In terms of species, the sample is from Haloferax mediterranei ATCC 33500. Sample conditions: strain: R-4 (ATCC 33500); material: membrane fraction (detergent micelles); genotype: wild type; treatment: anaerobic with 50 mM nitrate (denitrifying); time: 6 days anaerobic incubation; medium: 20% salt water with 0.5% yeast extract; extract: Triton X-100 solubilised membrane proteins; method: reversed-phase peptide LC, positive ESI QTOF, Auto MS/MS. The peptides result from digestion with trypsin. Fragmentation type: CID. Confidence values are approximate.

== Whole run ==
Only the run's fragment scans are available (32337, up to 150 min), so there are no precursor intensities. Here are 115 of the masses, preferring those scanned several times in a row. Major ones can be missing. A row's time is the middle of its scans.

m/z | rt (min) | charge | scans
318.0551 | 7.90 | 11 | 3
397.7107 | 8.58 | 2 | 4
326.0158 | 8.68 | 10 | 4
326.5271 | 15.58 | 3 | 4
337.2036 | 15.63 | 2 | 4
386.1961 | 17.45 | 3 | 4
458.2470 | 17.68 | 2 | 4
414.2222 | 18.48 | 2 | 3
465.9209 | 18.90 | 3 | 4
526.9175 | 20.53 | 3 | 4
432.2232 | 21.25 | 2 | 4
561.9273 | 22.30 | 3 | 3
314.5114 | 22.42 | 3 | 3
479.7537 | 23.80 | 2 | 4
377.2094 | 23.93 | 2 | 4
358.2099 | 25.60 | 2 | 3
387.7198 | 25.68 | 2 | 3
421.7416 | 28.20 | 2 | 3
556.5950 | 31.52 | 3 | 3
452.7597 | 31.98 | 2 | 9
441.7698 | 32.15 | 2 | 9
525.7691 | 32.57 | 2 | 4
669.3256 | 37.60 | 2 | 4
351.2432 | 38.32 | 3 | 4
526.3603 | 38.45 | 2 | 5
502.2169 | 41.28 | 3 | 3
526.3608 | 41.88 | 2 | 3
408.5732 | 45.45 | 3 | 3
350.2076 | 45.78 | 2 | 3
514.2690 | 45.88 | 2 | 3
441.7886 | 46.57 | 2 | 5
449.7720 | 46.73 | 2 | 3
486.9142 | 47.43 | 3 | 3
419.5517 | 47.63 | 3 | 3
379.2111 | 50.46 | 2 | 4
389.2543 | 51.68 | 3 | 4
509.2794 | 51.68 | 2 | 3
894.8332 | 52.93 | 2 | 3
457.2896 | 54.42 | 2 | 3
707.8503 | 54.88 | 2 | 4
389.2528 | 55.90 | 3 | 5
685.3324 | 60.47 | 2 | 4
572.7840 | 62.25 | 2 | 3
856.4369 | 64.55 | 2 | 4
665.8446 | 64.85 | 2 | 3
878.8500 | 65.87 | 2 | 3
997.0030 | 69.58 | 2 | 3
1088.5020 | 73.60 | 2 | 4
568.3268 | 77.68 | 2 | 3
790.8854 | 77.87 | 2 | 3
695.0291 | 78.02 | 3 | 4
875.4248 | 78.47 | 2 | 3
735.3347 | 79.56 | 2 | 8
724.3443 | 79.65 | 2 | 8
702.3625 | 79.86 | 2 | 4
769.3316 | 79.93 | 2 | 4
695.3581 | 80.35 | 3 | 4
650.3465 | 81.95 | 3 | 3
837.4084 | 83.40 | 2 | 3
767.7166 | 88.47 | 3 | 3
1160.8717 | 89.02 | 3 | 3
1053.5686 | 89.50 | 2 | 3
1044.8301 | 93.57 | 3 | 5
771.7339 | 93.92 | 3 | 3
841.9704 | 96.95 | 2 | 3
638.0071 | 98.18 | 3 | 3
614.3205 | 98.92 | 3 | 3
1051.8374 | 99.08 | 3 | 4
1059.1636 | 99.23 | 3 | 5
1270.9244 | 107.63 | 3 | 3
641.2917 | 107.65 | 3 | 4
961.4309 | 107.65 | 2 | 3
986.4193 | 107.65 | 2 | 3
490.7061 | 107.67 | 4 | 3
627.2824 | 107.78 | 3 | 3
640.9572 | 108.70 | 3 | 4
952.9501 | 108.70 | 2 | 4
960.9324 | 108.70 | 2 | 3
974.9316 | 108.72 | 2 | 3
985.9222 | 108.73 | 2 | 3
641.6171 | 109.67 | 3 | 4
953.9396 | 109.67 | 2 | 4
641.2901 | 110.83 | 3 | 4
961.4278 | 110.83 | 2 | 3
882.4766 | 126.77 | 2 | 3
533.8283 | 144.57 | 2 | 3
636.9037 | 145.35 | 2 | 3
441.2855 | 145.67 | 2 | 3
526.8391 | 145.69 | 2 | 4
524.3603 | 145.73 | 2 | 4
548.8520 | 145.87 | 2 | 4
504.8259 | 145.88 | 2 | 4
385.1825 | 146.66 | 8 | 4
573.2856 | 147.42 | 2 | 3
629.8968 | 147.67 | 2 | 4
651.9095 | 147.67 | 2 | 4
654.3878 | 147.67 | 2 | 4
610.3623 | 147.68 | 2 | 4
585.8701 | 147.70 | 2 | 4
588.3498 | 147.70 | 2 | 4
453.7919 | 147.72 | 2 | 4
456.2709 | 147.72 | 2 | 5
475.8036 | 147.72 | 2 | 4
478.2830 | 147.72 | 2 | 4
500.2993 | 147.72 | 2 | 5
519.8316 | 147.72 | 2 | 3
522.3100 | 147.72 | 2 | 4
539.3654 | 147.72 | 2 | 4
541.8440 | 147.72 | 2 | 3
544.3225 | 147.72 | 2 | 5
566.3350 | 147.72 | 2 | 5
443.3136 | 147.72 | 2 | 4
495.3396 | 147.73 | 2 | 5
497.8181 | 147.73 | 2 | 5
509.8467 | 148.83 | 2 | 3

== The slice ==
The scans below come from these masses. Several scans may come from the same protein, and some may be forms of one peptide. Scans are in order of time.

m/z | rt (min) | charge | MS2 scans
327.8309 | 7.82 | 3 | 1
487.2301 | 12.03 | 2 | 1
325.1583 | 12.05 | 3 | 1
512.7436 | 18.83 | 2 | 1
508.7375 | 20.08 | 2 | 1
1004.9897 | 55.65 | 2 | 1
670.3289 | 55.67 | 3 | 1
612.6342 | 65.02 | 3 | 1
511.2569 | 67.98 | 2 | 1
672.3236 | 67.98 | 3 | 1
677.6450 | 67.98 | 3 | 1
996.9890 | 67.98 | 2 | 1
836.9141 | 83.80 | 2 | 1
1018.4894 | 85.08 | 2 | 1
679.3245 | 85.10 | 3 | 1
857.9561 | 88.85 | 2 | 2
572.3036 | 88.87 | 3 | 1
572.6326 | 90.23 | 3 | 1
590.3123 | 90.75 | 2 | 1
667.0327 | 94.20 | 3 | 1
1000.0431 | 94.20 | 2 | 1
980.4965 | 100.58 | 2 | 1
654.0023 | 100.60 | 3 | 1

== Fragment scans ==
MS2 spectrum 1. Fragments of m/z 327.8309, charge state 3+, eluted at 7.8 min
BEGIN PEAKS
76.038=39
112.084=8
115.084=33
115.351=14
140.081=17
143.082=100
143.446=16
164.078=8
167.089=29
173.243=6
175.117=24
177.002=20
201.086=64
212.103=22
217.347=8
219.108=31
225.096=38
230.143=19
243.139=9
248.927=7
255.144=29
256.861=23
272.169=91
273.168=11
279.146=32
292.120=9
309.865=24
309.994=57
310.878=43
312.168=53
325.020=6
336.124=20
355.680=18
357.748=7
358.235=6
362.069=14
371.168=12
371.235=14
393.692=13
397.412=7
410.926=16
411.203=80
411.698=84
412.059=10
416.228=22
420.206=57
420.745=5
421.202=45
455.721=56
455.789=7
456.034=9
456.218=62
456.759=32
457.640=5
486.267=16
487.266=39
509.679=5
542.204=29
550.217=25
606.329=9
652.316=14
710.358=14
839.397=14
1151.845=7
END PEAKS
Proposed peptide: AAESHDVPR (very high)
Protein: Complex I NDUFA9 subunit family protein (HFX_2262, I3R6U0)
Fragment ions:
b2	143.08
y1	175.12
y2-NH3	255.14
y2	272.17
y5^2+	312.17
y6^2+	355.68
y3	371.24
y7-H2O^2+	411.20
y7-NH3^2+	411.70
y7^2+	420.21
y8^2+	455.72
y4	486.27
y6	710.36
y7	839.40

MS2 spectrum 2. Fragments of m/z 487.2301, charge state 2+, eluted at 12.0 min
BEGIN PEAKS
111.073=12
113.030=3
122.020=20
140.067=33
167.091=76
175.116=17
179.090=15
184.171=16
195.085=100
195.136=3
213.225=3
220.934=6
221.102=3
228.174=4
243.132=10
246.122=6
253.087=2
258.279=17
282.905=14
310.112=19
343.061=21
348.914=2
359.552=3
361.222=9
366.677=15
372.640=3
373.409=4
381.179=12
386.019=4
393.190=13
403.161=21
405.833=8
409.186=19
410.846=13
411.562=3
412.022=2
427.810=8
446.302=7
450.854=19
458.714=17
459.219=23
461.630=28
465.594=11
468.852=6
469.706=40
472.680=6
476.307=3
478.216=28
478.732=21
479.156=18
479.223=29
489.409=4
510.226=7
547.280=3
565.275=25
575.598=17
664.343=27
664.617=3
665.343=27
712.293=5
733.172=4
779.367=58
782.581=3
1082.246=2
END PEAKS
Proposed peptide: GHDVTAMSR (very high)
Protein: Complex I NDUFA9 subunit family protein (HFX_2262, I3R6U0)
Fragment ions:
a2	167.09
y1	175.12
b2	195.09
b3	310.11
y7-H2O^2+	381.18
y3	393.19
b4	409.19
y8^2+	458.71
prec-H2O^2+	478.22
b5	510.23
y5	565.28
y6	664.34
b7	712.29
y7	779.37

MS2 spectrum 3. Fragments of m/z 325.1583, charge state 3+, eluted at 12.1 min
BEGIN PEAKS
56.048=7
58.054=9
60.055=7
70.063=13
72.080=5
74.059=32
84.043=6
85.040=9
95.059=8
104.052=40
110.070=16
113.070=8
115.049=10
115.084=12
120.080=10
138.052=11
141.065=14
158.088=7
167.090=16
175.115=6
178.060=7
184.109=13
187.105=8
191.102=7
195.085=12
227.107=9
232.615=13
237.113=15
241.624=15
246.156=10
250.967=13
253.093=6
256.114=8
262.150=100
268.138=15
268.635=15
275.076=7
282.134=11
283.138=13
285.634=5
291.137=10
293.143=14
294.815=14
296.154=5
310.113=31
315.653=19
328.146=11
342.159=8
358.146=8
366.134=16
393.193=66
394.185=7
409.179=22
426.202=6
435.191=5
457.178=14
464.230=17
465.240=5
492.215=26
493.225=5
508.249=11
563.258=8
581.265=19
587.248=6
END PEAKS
Same neutral mass as scan 2, in a different charge state and at about the same time. Shared peaks include that scan's b2, b3, b4, y1 and y3.
Proposed peptide: GHDVTAMSR (high)
Protein: Complex I NDUFA9 subunit family protein (HFX_2262, I3R6U0)
Fragment ions:
imm V	72.08
imm T	74.06
imm M	104.05
imm H	110.07
a2	167.09
y1	175.12
b2	195.09
y4^2+	232.62
int HD	253.09
y2	262.15
b6-H2O^2+	282.13
y5^2+	283.14
b6^2+	291.14
b3	310.11
y3	393.19
b4	409.18
y4	464.23
b5-H2O	492.22
b6-H2O	563.26
b6	581.27

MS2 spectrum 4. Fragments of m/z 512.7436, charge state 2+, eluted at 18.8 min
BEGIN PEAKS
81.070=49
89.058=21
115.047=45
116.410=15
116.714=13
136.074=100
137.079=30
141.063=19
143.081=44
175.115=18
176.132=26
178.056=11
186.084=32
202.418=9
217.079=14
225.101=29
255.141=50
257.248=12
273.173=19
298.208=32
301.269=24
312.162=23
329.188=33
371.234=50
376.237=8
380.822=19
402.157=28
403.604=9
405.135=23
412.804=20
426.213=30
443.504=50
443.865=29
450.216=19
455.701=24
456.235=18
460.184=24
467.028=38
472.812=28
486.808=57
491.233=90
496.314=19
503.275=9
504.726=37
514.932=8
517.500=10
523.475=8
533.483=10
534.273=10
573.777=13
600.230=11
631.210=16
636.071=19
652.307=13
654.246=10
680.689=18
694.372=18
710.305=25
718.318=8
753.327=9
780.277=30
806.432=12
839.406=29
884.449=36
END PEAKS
Proposed peptide: unknown

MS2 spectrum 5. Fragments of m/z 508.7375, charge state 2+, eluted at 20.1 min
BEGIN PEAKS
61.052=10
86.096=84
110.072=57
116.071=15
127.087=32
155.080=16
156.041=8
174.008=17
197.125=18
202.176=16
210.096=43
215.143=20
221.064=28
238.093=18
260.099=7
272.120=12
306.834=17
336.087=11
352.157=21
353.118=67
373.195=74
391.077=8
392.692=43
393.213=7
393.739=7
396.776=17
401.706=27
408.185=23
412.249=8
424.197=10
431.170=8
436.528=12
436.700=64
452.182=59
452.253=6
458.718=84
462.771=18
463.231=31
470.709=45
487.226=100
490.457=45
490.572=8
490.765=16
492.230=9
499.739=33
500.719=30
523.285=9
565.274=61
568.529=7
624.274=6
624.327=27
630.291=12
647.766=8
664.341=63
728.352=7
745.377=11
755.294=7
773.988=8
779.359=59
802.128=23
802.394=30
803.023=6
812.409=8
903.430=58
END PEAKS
Against scan 3, the neutral mass is about 43.01 Da heavier. Moved by the same mass: that scan's b2 to 238.09, b3 to 353.12, b4 to 452.18, b6 to 624.27.
Proposed peptide: (carb)-GHDVTAMSR (high)
Protein: Complex I NDUFA9 subunit family protein (HFX_2262, I3R6U0)
Fragment ions:
imm H	110.07
a2	210.10
b2	238.09
b3	353.12
b4	452.18
y8^2+	458.72
y5	565.27
b6	624.27
y6	664.34
y7	779.36

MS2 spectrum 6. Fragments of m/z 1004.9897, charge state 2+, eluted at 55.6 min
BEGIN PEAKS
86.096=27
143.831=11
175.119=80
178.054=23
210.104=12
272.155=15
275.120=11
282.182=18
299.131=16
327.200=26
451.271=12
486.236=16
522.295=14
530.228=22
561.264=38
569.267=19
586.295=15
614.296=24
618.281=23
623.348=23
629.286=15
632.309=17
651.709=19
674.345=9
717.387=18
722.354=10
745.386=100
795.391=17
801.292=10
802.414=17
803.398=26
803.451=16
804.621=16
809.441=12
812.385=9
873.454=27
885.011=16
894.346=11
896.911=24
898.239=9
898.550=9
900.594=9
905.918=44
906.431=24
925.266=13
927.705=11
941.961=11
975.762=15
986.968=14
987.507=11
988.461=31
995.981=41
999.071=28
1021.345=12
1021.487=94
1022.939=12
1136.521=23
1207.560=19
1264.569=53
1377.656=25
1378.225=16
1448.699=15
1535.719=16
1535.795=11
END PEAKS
Proposed peptide: VVQM(ox)SALGADPEGDTAYIR (very high)
Protein: Complex I NDUFA9 subunit family protein (HFX_2262, I3R6U0)
Fragment ions:
imm L/I	86.10
y1	175.12
b3	327.20
y3	451.27
y4	522.30
b5	561.26
b6-H2O	614.30
y5	623.35
b6	632.31
a7	717.39
b7	745.39
y7	795.39
b8	802.41
b9-CH4SO	809.44
b9	873.45
y17-H2O^2+	896.91
y17^2+	905.92
y8-H2O	906.43
b10	988.46
prec-H2O^2+	995.98
y9	1021.49
y10	1136.52
y11	1207.56
y12	1264.57
y13	1377.66
y14	1448.70
y15	1535.72

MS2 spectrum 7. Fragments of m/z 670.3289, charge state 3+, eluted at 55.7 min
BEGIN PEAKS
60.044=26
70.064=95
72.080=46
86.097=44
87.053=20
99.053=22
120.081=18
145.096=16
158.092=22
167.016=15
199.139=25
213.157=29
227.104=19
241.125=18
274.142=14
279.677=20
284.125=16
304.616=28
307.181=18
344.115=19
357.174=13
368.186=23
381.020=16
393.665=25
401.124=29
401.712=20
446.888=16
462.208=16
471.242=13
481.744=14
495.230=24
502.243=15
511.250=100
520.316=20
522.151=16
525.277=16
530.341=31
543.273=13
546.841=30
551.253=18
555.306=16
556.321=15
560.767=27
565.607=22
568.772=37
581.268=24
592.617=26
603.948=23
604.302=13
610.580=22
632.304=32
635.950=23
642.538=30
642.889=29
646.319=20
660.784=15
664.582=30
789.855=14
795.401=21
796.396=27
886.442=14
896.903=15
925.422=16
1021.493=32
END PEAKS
Same neutral mass as scan 6, in a different charge state and at about the same time. Shared peaks include scan 6's b6, y7 and y9.
Proposed peptide: VVQM(ox)SALGADPEGDTAYIR (low)
Protein: Complex I NDUFA9 subunit family protein (HFX_2262, I3R6U0), if the peptide is right
Fragment ions:
imm S	60.04
imm P	70.06
imm V	72.08
imm L/I	86.10
y1-NH3	158.09
int ADP	284.13
int LGAD	357.17
y9-H2O^2+	502.24
y9^2+	511.25
y10^2+	568.77
b6	632.30
y7	795.40
y17-H2O^2+	896.90
y9	1021.49

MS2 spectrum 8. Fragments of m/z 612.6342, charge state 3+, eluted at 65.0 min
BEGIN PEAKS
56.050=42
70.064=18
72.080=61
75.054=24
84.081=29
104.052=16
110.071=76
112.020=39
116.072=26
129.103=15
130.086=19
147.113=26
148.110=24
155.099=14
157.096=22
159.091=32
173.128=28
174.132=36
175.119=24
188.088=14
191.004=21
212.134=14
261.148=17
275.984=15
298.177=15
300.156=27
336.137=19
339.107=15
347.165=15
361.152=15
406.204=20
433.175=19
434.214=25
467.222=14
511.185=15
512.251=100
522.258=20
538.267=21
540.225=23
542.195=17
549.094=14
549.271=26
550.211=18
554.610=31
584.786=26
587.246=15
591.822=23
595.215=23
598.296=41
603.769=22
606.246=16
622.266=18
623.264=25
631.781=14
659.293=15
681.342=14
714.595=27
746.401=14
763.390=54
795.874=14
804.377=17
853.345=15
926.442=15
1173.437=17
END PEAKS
Proposed peptide: unknown

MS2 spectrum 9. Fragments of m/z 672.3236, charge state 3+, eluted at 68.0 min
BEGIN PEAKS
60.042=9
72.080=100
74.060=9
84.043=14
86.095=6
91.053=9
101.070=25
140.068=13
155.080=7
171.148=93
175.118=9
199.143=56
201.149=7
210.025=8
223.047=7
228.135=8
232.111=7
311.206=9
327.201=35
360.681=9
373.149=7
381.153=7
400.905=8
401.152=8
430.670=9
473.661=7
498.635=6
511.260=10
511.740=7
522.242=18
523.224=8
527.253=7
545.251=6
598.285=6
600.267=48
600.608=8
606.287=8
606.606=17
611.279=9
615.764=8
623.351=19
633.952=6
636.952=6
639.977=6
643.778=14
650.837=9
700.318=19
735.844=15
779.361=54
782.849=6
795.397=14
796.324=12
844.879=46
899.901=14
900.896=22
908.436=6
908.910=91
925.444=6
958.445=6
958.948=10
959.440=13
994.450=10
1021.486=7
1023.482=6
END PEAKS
Relative to scan 6, the neutral mass is about 5.98 Da heavier. The peaks in common include scan 6's b3, y1, y5, y7 and y9. Shifted by that mass, divided by the ion's charge: that scan's b10 to 994.45, y17^2+ to 908.91.
Proposed peptide: VVQMSALGADPEGDTAYIR with a sodium ion in place of a proton (+21.982 Da) (unlocalised) (high)
Protein: Complex I NDUFA9 subunit family protein (HFX_2262, I3R6U0)
Fragment ions:
imm V	72.08
imm T	74.06
imm E-H2O	84.04
imm L/I	86.10
imm Q	101.07
a2	171.15
y1	175.12
b2	199.14
int VQ	228.14
b3	327.20
y6-H2O^2+	360.68
y5	623.35
y12^2+	643.78
y13^2+	700.32
y14^2+	735.84
y15^2+	779.36
y7	795.40
y16^2+	844.88
y17-H2O^2+	899.90
y17^2+	908.91
y18^2+	958.45
y18^2+ isotope	958.95
b10	994.45
y9	1021.49

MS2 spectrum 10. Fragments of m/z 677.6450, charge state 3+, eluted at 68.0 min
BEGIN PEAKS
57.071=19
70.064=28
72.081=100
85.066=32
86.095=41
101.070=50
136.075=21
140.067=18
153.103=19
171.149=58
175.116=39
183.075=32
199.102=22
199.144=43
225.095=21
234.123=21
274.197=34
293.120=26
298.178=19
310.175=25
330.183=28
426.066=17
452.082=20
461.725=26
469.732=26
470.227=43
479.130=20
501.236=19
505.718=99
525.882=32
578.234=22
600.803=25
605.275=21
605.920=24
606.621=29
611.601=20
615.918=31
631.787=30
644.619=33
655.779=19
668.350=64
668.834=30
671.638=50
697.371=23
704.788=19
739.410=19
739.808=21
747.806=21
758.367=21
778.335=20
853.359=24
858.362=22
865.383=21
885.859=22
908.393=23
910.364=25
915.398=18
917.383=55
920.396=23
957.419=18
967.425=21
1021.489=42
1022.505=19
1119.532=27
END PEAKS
Proposed peptide: VVQMSALGADPEGDTAYIR with a calcium ion in place of two protons (+37.947 Da) (unlocalised) (very low)
Protein: Complex I NDUFA9 subunit family protein (HFX_2262, I3R6U0), if the peptide is right
Fragment ions:
imm P	70.06
imm V	72.08
imm L/I	86.10
imm Q	101.07
imm Y	136.08
a2	171.15
y1	175.12
b2	199.14
b3-NH3	310.18
y17^3+	611.60
y18^3+	644.62
prec-H2O^3+	671.64
y15-H2O^2+	778.34
y17-NH3^2+	908.39
y18-H2O^2+	957.42
y9	1021.49

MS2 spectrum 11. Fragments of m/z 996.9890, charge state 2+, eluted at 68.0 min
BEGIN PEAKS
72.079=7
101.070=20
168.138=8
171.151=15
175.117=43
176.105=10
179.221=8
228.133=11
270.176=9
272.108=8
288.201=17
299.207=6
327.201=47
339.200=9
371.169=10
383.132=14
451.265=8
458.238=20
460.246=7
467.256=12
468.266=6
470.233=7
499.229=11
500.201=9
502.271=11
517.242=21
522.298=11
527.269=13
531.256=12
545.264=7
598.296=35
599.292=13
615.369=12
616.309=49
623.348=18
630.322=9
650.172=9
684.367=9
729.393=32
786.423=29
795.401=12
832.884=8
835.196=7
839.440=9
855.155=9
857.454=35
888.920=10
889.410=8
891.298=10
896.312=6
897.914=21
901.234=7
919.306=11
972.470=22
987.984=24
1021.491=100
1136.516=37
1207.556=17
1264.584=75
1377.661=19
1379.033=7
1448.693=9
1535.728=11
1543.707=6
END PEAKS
Compared with scan 6, the neutral mass is about 16.00 Da lighter. The peaks in common include scan 6's y7, y9, y10, y11, y12, y13, y14 and y15. Shifted by that mass: scan 6's b6 to 616.31, b7 to 729.39, b8 to 786.42, b9 to 857.45, b10 to 972.47.
Proposed peptide: VVQMSALGADPEGDTAYIR (very high)
Protein: Complex I NDUFA9 subunit family protein (HFX_2262, I3R6U0)
Fragment ions:
imm V	72.08
imm Q	101.07
a2	171.15
y1	175.12
int VQ	228.13
y2	288.20
a3	299.21
b3	327.20
y3	451.27
b4	458.24
y4	522.30
b5-H2O	527.27
b6-H2O	598.30
b6	616.31
y5	623.35
b7	729.39
b8	786.42
y7	795.40
b9-H2O	839.44
b9	857.45
y17-H2O^2+	888.92
y17-NH3^2+	889.41
y17^2+	897.91
b10	972.47
prec-H2O^2+	987.98
y9	1021.49
y10	1136.52
y11	1207.56
y12	1264.58
y13	1377.66
y14	1448.69
y15	1535.73

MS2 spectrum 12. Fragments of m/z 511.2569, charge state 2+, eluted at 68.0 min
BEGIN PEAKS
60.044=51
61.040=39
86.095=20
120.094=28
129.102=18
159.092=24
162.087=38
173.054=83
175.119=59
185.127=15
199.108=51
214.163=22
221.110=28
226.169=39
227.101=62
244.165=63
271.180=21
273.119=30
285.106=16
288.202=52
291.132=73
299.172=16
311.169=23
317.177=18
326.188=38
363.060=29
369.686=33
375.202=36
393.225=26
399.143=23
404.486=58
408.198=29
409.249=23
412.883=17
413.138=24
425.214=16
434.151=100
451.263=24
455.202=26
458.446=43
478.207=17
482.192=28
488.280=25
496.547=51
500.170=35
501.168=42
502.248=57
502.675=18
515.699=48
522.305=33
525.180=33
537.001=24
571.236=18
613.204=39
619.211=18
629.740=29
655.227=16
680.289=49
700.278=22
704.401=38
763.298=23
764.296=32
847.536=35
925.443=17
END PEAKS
Relative to scan 11, the neutral mass is about 971.46 Da lighter. Shared peaks include scan 11's y1, y2, y3 and y4.
Proposed peptide: PEGDTAYIR (high)
Protein: Complex I NDUFA9 subunit family protein (HFX_2262, I3R6U0)
Fragment ions:
imm L/I	86.10
y1	175.12
a2	199.11
b2	227.10
y2-NH3	271.18
y2	288.20
y6^2+	369.69
y3	451.26
b5-H2O	482.19
prec-H2O^2+	502.25
y4	522.31
b6	571.24

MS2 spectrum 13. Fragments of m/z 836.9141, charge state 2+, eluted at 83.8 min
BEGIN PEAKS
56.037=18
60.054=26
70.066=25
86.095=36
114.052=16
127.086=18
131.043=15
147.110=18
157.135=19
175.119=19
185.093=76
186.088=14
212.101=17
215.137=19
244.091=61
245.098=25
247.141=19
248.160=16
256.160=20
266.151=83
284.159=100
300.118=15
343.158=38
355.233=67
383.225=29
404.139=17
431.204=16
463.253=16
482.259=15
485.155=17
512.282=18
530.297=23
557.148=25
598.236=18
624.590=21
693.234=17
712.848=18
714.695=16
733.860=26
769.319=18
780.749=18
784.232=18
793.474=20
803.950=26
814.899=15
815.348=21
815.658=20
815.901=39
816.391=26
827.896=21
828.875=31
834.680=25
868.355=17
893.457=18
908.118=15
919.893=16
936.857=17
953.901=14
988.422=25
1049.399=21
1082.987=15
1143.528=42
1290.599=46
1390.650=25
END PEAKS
Proposed peptide: PSVVFGDGGEFVSFTK (very high)
Protein: Complex I NDUFA9 subunit family protein (HFX_2262, I3R6U0)
Fragment ions:
imm P	70.07
y1	147.11
b2	185.09
int GGE	244.09
y2	248.16
b3-H2O	266.15
b3	284.16
a4	355.23
b4	383.23
y4	482.26
b5-H2O	512.28
b5	530.30
b9	816.39
prec-H2O^2+	827.90
y11	1143.53
y12	1290.60

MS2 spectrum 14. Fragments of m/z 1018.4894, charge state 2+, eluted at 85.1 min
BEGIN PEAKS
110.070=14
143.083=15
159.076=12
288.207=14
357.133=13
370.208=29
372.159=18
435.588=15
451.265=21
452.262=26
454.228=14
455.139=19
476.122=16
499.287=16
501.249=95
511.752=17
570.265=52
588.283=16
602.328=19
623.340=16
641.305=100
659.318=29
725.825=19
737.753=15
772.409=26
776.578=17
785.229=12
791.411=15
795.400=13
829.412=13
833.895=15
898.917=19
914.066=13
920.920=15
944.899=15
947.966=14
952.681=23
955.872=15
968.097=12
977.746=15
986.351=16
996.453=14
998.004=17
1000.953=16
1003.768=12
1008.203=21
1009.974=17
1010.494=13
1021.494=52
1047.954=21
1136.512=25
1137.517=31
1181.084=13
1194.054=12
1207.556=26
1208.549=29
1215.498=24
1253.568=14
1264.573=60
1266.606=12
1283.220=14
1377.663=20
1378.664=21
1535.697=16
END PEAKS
Against scan 11, the neutral mass is about 43.00 Da heavier. The peaks in common include scan 11's y3, y5, y7, y9, y10, y11, y12 and y13. Moved by the same mass: scan 11's b3 to 370.21, b4 to 501.25, b6 to 659.32, b7 to 772.41, b8 to 829.41.
Proposed peptide: (carb)-VVQMSALGADPEGDTAYIR (high)
Protein: Complex I NDUFA9 subunit family protein (HFX_2262, I3R6U0)
Fragment ions:
b1	143.08
int SA	159.08
y2	288.21
b3	370.21
y3	451.27
b4	501.25
b5-H2O	570.27
b5	588.28
y5	623.34
b6-H2O	641.31
b6	659.32
b7	772.41
y7	795.40
b8	829.41
y16^2+	833.90
prec-NH3^2+	1009.97
y9	1021.49
y10	1136.51
y10 isotope	1137.52
y11	1207.56
y11 isotope	1208.55
y12	1264.57
y13	1377.66
y13 isotope	1378.66

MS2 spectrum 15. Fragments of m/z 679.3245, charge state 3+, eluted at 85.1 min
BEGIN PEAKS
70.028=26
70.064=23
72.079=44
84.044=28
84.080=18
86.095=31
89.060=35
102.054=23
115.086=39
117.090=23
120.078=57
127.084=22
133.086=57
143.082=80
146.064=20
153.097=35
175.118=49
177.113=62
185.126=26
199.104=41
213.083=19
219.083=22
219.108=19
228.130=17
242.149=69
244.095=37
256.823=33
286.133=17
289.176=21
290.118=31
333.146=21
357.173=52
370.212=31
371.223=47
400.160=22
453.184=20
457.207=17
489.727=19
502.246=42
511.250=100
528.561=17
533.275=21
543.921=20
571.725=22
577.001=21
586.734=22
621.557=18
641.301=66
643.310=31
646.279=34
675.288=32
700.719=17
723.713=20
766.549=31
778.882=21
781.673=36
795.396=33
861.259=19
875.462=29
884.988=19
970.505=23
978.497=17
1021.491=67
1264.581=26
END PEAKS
Proposed peptide: (carb)-VVQMSALGADPEGDTAYIR (low)
Protein: Complex I NDUFA9 subunit family protein (HFX_2262, I3R6U0), if the peptide is right
Fragment ions:
imm P	70.06
imm V	72.08
imm E-H2O	84.04
imm L/I	86.10
imm E	102.05
a1	115.09
b1	143.08
y1	175.12
b2	242.15
int GAD	244.10
int MSA	290.12
b3	370.21
y9-H2O^2+	502.25
y9^2+	511.25
b6-H2O	641.30
y7	795.40
y9	1021.49
y12	1264.58

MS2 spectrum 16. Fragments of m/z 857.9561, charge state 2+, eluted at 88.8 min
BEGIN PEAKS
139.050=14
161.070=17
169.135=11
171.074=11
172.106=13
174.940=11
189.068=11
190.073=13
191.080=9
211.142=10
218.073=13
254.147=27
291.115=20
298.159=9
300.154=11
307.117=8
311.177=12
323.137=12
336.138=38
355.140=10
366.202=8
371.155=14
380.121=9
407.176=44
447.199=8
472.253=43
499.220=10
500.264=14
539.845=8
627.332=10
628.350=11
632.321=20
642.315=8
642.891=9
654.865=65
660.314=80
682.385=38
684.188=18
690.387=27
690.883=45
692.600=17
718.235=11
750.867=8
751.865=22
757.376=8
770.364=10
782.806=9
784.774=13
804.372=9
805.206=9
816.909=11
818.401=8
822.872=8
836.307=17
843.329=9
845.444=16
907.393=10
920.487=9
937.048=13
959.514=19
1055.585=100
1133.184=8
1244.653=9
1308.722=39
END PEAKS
Proposed peptide: GMFAPGVPLYPLPGNGK (very high)
Protein: Complex I NDUFA9 subunit family protein (HFX_2262, I3R6U0)
Fragment ions:
b2	189.07
int PL	211.14
int PGV	254.15
b3	336.14
b4	407.18
y5	472.25
a7	632.32
b7-H2O	642.32
y13^2+	654.87
b7	660.31
y7	682.39
y14^2+	690.39
y14^2+ isotope	690.88
b8	757.38
y8	845.44
y10	1055.59
y13	1308.72

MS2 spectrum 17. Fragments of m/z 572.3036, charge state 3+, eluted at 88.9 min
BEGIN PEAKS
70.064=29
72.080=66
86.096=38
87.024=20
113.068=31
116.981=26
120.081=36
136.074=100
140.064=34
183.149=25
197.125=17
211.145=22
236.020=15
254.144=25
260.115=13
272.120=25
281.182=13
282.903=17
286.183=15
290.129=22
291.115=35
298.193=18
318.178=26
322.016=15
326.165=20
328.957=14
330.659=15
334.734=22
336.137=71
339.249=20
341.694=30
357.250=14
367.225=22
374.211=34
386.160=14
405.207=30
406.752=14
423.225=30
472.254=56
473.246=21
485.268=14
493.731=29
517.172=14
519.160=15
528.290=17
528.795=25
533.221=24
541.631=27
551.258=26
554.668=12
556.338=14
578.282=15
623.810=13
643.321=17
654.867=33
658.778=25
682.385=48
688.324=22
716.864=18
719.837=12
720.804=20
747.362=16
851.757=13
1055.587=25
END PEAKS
The same neutral mass as scan 16, in a different charge state and at about the same time. Recurring here: scan 16's b3, y5, y7, y10 and y13^2+.
Proposed peptide: GMFAPGVPLYPLPGNGK (high)
Protein: Complex I NDUFA9 subunit family protein (HFX_2262, I3R6U0)
Fragment ions:
imm P	70.06
imm V	72.08
imm L/I	86.10
imm F	120.08
imm Y	136.07
y3	318.18
b3	336.14
y7^2+	341.69
y8^2+	423.23
y5	472.25
y10^2+	528.29
y13^2+	654.87
y7	682.39
y10	1055.59

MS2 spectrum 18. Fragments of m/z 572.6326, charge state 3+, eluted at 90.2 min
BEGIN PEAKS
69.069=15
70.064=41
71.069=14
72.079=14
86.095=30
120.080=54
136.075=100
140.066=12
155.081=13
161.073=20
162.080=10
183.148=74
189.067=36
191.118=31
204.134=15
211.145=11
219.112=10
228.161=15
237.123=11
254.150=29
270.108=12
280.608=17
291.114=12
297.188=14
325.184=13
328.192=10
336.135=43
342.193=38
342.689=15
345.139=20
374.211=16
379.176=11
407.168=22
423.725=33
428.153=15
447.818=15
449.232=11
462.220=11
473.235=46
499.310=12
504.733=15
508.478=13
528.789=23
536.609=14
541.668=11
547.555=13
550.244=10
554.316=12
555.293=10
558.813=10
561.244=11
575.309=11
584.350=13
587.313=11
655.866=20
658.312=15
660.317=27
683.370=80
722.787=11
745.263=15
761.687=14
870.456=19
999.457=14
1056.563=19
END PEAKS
Compared with scan 16, this peptide measures about 0.98 Da heavier. Shared peaks include scan 16's b2, b3, b4 and b7. Shifted by that mass: scan 16's y5 to 473.24, y7 to 683.37, y10 to 1056.56.
Proposed peptide: GMFAPGVPLYPLPGN(deam)GK (high)
Protein: Complex I NDUFA9 subunit family protein (HFX_2262, I3R6U0)
Fragment ions:
imm P	70.06
imm V	72.08
imm L/I	86.10
imm F	120.08
imm Y	136.08
int PG	155.08
a2	161.07
int PL-CO	183.15
b2	189.07
int FA-CO	191.12
y2	204.13
int PL	211.15
int FA	219.11
y5^2+	237.12
int PGV	254.15
int PGN(deam)	270.11
int APGV	325.18
b3	336.14
y7^2+	342.19
a4	379.18
b4	407.17
y8^2+	423.73
y5	473.24
y10^2+	528.79
b6	561.24
b7	660.32
y7	683.37
b9	870.46
y10	1056.56

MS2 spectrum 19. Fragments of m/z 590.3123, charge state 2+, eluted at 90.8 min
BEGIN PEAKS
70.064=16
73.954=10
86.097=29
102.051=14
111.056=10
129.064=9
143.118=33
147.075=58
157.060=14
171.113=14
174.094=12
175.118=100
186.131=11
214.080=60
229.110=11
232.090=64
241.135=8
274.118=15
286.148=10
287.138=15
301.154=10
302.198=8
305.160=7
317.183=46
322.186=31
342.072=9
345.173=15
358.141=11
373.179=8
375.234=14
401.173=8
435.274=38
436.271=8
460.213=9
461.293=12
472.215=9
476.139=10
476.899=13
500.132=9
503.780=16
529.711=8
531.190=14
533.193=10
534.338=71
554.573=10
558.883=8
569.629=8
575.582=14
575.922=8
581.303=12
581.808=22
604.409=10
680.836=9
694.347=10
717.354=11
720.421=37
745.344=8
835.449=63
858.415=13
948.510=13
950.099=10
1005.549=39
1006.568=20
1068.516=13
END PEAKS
Proposed peptide: SSGLDWVIFR (very high)
Protein: Complex I NDUFA9 subunit family protein (HFX_2262, I3R6U0)
Fragment ions:
imm L/I	86.10
int GL-CO	143.12
a2	147.08
b2-H2O	157.06
int GL	171.11
y1	175.12
b3-H2O	214.08
b3	232.09
y2-NH3	305.16
a4	317.18
y2	322.19
b4	345.17
y3	435.27
b5	460.21
int GLDW	472.22
y4	534.34
prec-H2O^2+	581.30
prec-NH3^2+	581.81
a7	717.35
y5	720.42
b7	745.34
y6	835.45
y8	1005.55

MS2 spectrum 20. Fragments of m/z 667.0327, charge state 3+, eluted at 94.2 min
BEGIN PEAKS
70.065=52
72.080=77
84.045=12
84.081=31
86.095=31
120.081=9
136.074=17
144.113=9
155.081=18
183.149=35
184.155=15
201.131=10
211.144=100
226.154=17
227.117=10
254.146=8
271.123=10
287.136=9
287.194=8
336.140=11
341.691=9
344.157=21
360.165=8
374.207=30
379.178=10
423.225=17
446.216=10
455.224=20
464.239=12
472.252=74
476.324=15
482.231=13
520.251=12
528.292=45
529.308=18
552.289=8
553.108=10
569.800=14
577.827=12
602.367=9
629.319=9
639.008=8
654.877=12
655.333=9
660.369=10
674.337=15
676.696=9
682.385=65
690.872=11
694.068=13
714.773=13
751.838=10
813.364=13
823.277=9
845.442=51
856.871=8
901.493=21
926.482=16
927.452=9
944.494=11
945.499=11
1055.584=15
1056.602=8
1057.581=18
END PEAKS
Proposed peptide: LK(carb)GMFAPGVPLYPLPGNGK (very low)
Protein: Complex I NDUFA9 subunit family protein (HFX_2262, I3R6U0), if the peptide is right
Fragment ions:
imm P	70.07
imm V	72.08
imm K-NH3	84.08
imm L/I	86.10
imm F	120.08
imm Y	136.07
int PG	155.08
int PL-CO	183.15
int PL	211.14
int GMF	336.14
y7^2+	341.69
int PLY	374.21
b8^2+	423.23
y5-NH3	455.22
b9-NH3^2+	464.24
y5	472.25
y10^2+	528.29
b11^2+	577.83
y13^2+	654.88
b6-NH3	674.34
y7	682.39
b8	845.44
b9-H2O	926.48
b9	944.49
b9 isotope	945.50
y10	1055.58

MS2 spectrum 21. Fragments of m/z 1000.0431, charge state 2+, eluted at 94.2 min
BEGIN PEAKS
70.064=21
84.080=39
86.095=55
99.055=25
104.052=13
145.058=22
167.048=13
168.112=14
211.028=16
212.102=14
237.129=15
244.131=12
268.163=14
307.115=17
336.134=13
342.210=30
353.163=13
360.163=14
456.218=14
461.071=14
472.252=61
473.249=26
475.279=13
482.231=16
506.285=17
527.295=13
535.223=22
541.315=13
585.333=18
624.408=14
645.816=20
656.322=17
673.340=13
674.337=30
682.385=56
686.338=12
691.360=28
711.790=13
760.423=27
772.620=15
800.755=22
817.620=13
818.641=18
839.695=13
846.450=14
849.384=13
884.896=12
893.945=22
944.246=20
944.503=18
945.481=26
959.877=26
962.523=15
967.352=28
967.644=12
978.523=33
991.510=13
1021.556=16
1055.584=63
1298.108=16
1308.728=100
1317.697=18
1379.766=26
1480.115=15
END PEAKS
Proposed peptide: LK(carb)GMFAPGVPLYPLPGNGK (very low); else (carb)-LKGMFAPGVPLYPLPGNGK (very low)
Positional isomers that this scan does not fully resolve.
Protein: Complex I NDUFA9 subunit family protein (HFX_2262, I3R6U0), if the peptide is right
Fragment ions, assuming the first:
imm P	70.06
imm K-NH3	84.08
imm L/I	86.10
imm M	104.05
b2-NH3	268.16
int GMF	336.13
b3	342.21
b4-NH3	456.22
y5	472.25
b4	473.25
y6	585.33
b6-H2O	673.34
b6-NH3	674.34
y7	682.39
b6	691.36
b9	944.50
y10	1055.58
y13	1308.73
b12	1317.70
y14	1379.77

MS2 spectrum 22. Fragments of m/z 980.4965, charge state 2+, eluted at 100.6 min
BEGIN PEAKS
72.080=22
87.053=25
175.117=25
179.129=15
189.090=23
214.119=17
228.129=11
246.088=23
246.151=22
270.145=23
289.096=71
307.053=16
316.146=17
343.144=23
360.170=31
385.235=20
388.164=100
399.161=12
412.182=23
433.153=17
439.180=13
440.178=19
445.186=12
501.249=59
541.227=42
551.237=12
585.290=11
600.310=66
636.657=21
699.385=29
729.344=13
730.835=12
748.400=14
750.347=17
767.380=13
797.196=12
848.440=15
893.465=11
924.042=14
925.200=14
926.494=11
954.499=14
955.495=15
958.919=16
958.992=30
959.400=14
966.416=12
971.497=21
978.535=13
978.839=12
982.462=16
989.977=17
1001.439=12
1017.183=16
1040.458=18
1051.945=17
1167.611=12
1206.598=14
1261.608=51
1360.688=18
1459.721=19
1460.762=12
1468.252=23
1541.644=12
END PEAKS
Proposed peptide: (carb)-MNVLVVGGTGFIGSHLC(cam)R (high)
Protein: Complex I NDUFA9 subunit family protein (HFX_2262, I3R6U0)
Fragment ions:
imm V	72.08
y1	175.12
int VGG	214.12
b2	289.10
a3	360.17
b3	388.16
b4	501.25
y4	585.29
b5	600.31
b6	699.39
y6	729.34
y17^2+	893.47
b10	971.50
y12	1261.61
y13	1360.69
y14	1459.72

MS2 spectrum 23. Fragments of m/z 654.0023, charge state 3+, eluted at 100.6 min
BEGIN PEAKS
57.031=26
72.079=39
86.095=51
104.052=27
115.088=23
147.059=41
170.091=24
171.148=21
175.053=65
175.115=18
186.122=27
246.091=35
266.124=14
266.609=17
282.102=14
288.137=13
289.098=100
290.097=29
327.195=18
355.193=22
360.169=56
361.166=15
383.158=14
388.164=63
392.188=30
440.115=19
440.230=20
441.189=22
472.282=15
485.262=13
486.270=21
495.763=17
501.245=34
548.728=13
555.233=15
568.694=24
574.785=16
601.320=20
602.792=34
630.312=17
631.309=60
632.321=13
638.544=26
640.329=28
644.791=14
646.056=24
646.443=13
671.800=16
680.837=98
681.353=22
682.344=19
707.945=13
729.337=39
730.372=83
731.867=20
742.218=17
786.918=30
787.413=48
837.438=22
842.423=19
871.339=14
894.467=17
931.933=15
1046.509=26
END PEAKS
Same neutral mass as scan 22, in a different charge state and at about the same time. Shared peaks include scan 22's b2, b3, b4, y1 and y6.
Proposed peptide: (carb)-MNVLVVGGTGFIGSHLC(cam)R (high)
Protein: Complex I NDUFA9 subunit family protein (HFX_2262, I3R6U0)
Fragment ions:
imm V	72.08
imm L/I	86.10
imm M	104.05
a1	147.06
b1	175.05
y1	175.12
b2	289.10
a3	360.17
b3	388.16
b4	501.25
y11^2+	602.79
y12^2+	631.31
y13^2+	680.84
b6-NH3	682.34
y6	729.34
y14^2+	730.37
y15^2+	786.92
y15^2+ isotope	787.41
y7	842.42
y9	1046.51

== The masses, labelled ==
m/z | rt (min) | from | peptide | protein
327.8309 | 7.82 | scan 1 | AAESHDVPR | Complex I NDUFA9 subunit family protein (I3R6U0)
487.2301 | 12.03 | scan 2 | GHDVTAMSR | Complex I NDUFA9 subunit family protein (I3R6U0)
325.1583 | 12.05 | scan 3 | GHDVTAMSR | Complex I NDUFA9 subunit family protein (I3R6U0)
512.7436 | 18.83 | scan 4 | not assigned | -
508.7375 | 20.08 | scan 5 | (carb)-GHDVTAMSR | Complex I NDUFA9 subunit family protein (I3R6U0)
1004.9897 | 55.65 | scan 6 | VVQM(ox)SALGADPEGDTAYIR | Complex I NDUFA9 subunit family protein (I3R6U0)
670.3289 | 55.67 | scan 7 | VVQM(ox)SALGADPEGDTAYIR (uncertain) | Complex I NDUFA9 subunit family protein (I3R6U0), if the peptide is right
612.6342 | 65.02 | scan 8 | not assigned | -
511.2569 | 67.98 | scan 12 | PEGDTAYIR | Complex I NDUFA9 subunit family protein (I3R6U0)
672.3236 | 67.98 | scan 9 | VVQMSALGADPEGDTAYIR plus a sodium ion in place of a proton (+21.982 Da), site not determined | Complex I NDUFA9 subunit family protein (I3R6U0)
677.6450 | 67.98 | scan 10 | VVQMSALGADPEGDTAYIR plus a calcium ion in place of two protons (+37.947 Da), site not determined (only a guess) | Complex I NDUFA9 subunit family protein (I3R6U0), if the peptide is right
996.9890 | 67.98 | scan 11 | VVQMSALGADPEGDTAYIR | Complex I NDUFA9 subunit family protein (I3R6U0)
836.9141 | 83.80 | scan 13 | PSVVFGDGGEFVSFTK | Complex I NDUFA9 subunit family protein (I3R6U0)
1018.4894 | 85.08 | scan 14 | (carb)-VVQMSALGADPEGDTAYIR | Complex I NDUFA9 subunit family protein (I3R6U0)
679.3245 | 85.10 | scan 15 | (carb)-VVQMSALGADPEGDTAYIR (only a guess) | Complex I NDUFA9 subunit family protein (I3R6U0), if the peptide is right
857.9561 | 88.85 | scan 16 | GMFAPGVPLYPLPGNGK | Complex I NDUFA9 subunit family protein (I3R6U0)
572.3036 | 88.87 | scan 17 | GMFAPGVPLYPLPGNGK | Complex I NDUFA9 subunit family protein (I3R6U0)
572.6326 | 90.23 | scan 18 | GMFAPGVPLYPLPGN(deam)GK | Complex I NDUFA9 subunit family protein (I3R6U0)
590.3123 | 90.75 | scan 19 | SSGLDWVIFR | Complex I NDUFA9 subunit family protein (I3R6U0)
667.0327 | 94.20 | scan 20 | LK(carb)GMFAPGVPLYPLPGNGK (only a guess) | Complex I NDUFA9 subunit family protein (I3R6U0), if the peptide is right
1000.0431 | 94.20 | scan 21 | LK(carb)GMFAPGVPLYPLPGNGK (only a guess) | Complex I NDUFA9 subunit family protein (I3R6U0), if the peptide is right
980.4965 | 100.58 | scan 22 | (carb)-MNVLVVGGTGFIGSHLC(cam)R | Complex I NDUFA9 subunit family protein (I3R6U0)
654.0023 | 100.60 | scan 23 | (carb)-MNVLVVGGTGFIGSHLC(cam)R | Complex I NDUFA9 subunit family protein (I3R6U0)

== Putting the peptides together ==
- Scans 1, 2, 3, 5, 6, 9, 11, 12, 13, 14, 16, 17, 18, 19, 22 and 23: 8 peptides of Complex I NDUFA9 subunit family protein (HFX_2262, I3R6U0). These scans cover residues 1-18, 24-32, 99-126, 137-162 and 166-182 of its 301 residues. Scans 7, 10, 15, 20 and 21 may belong here too.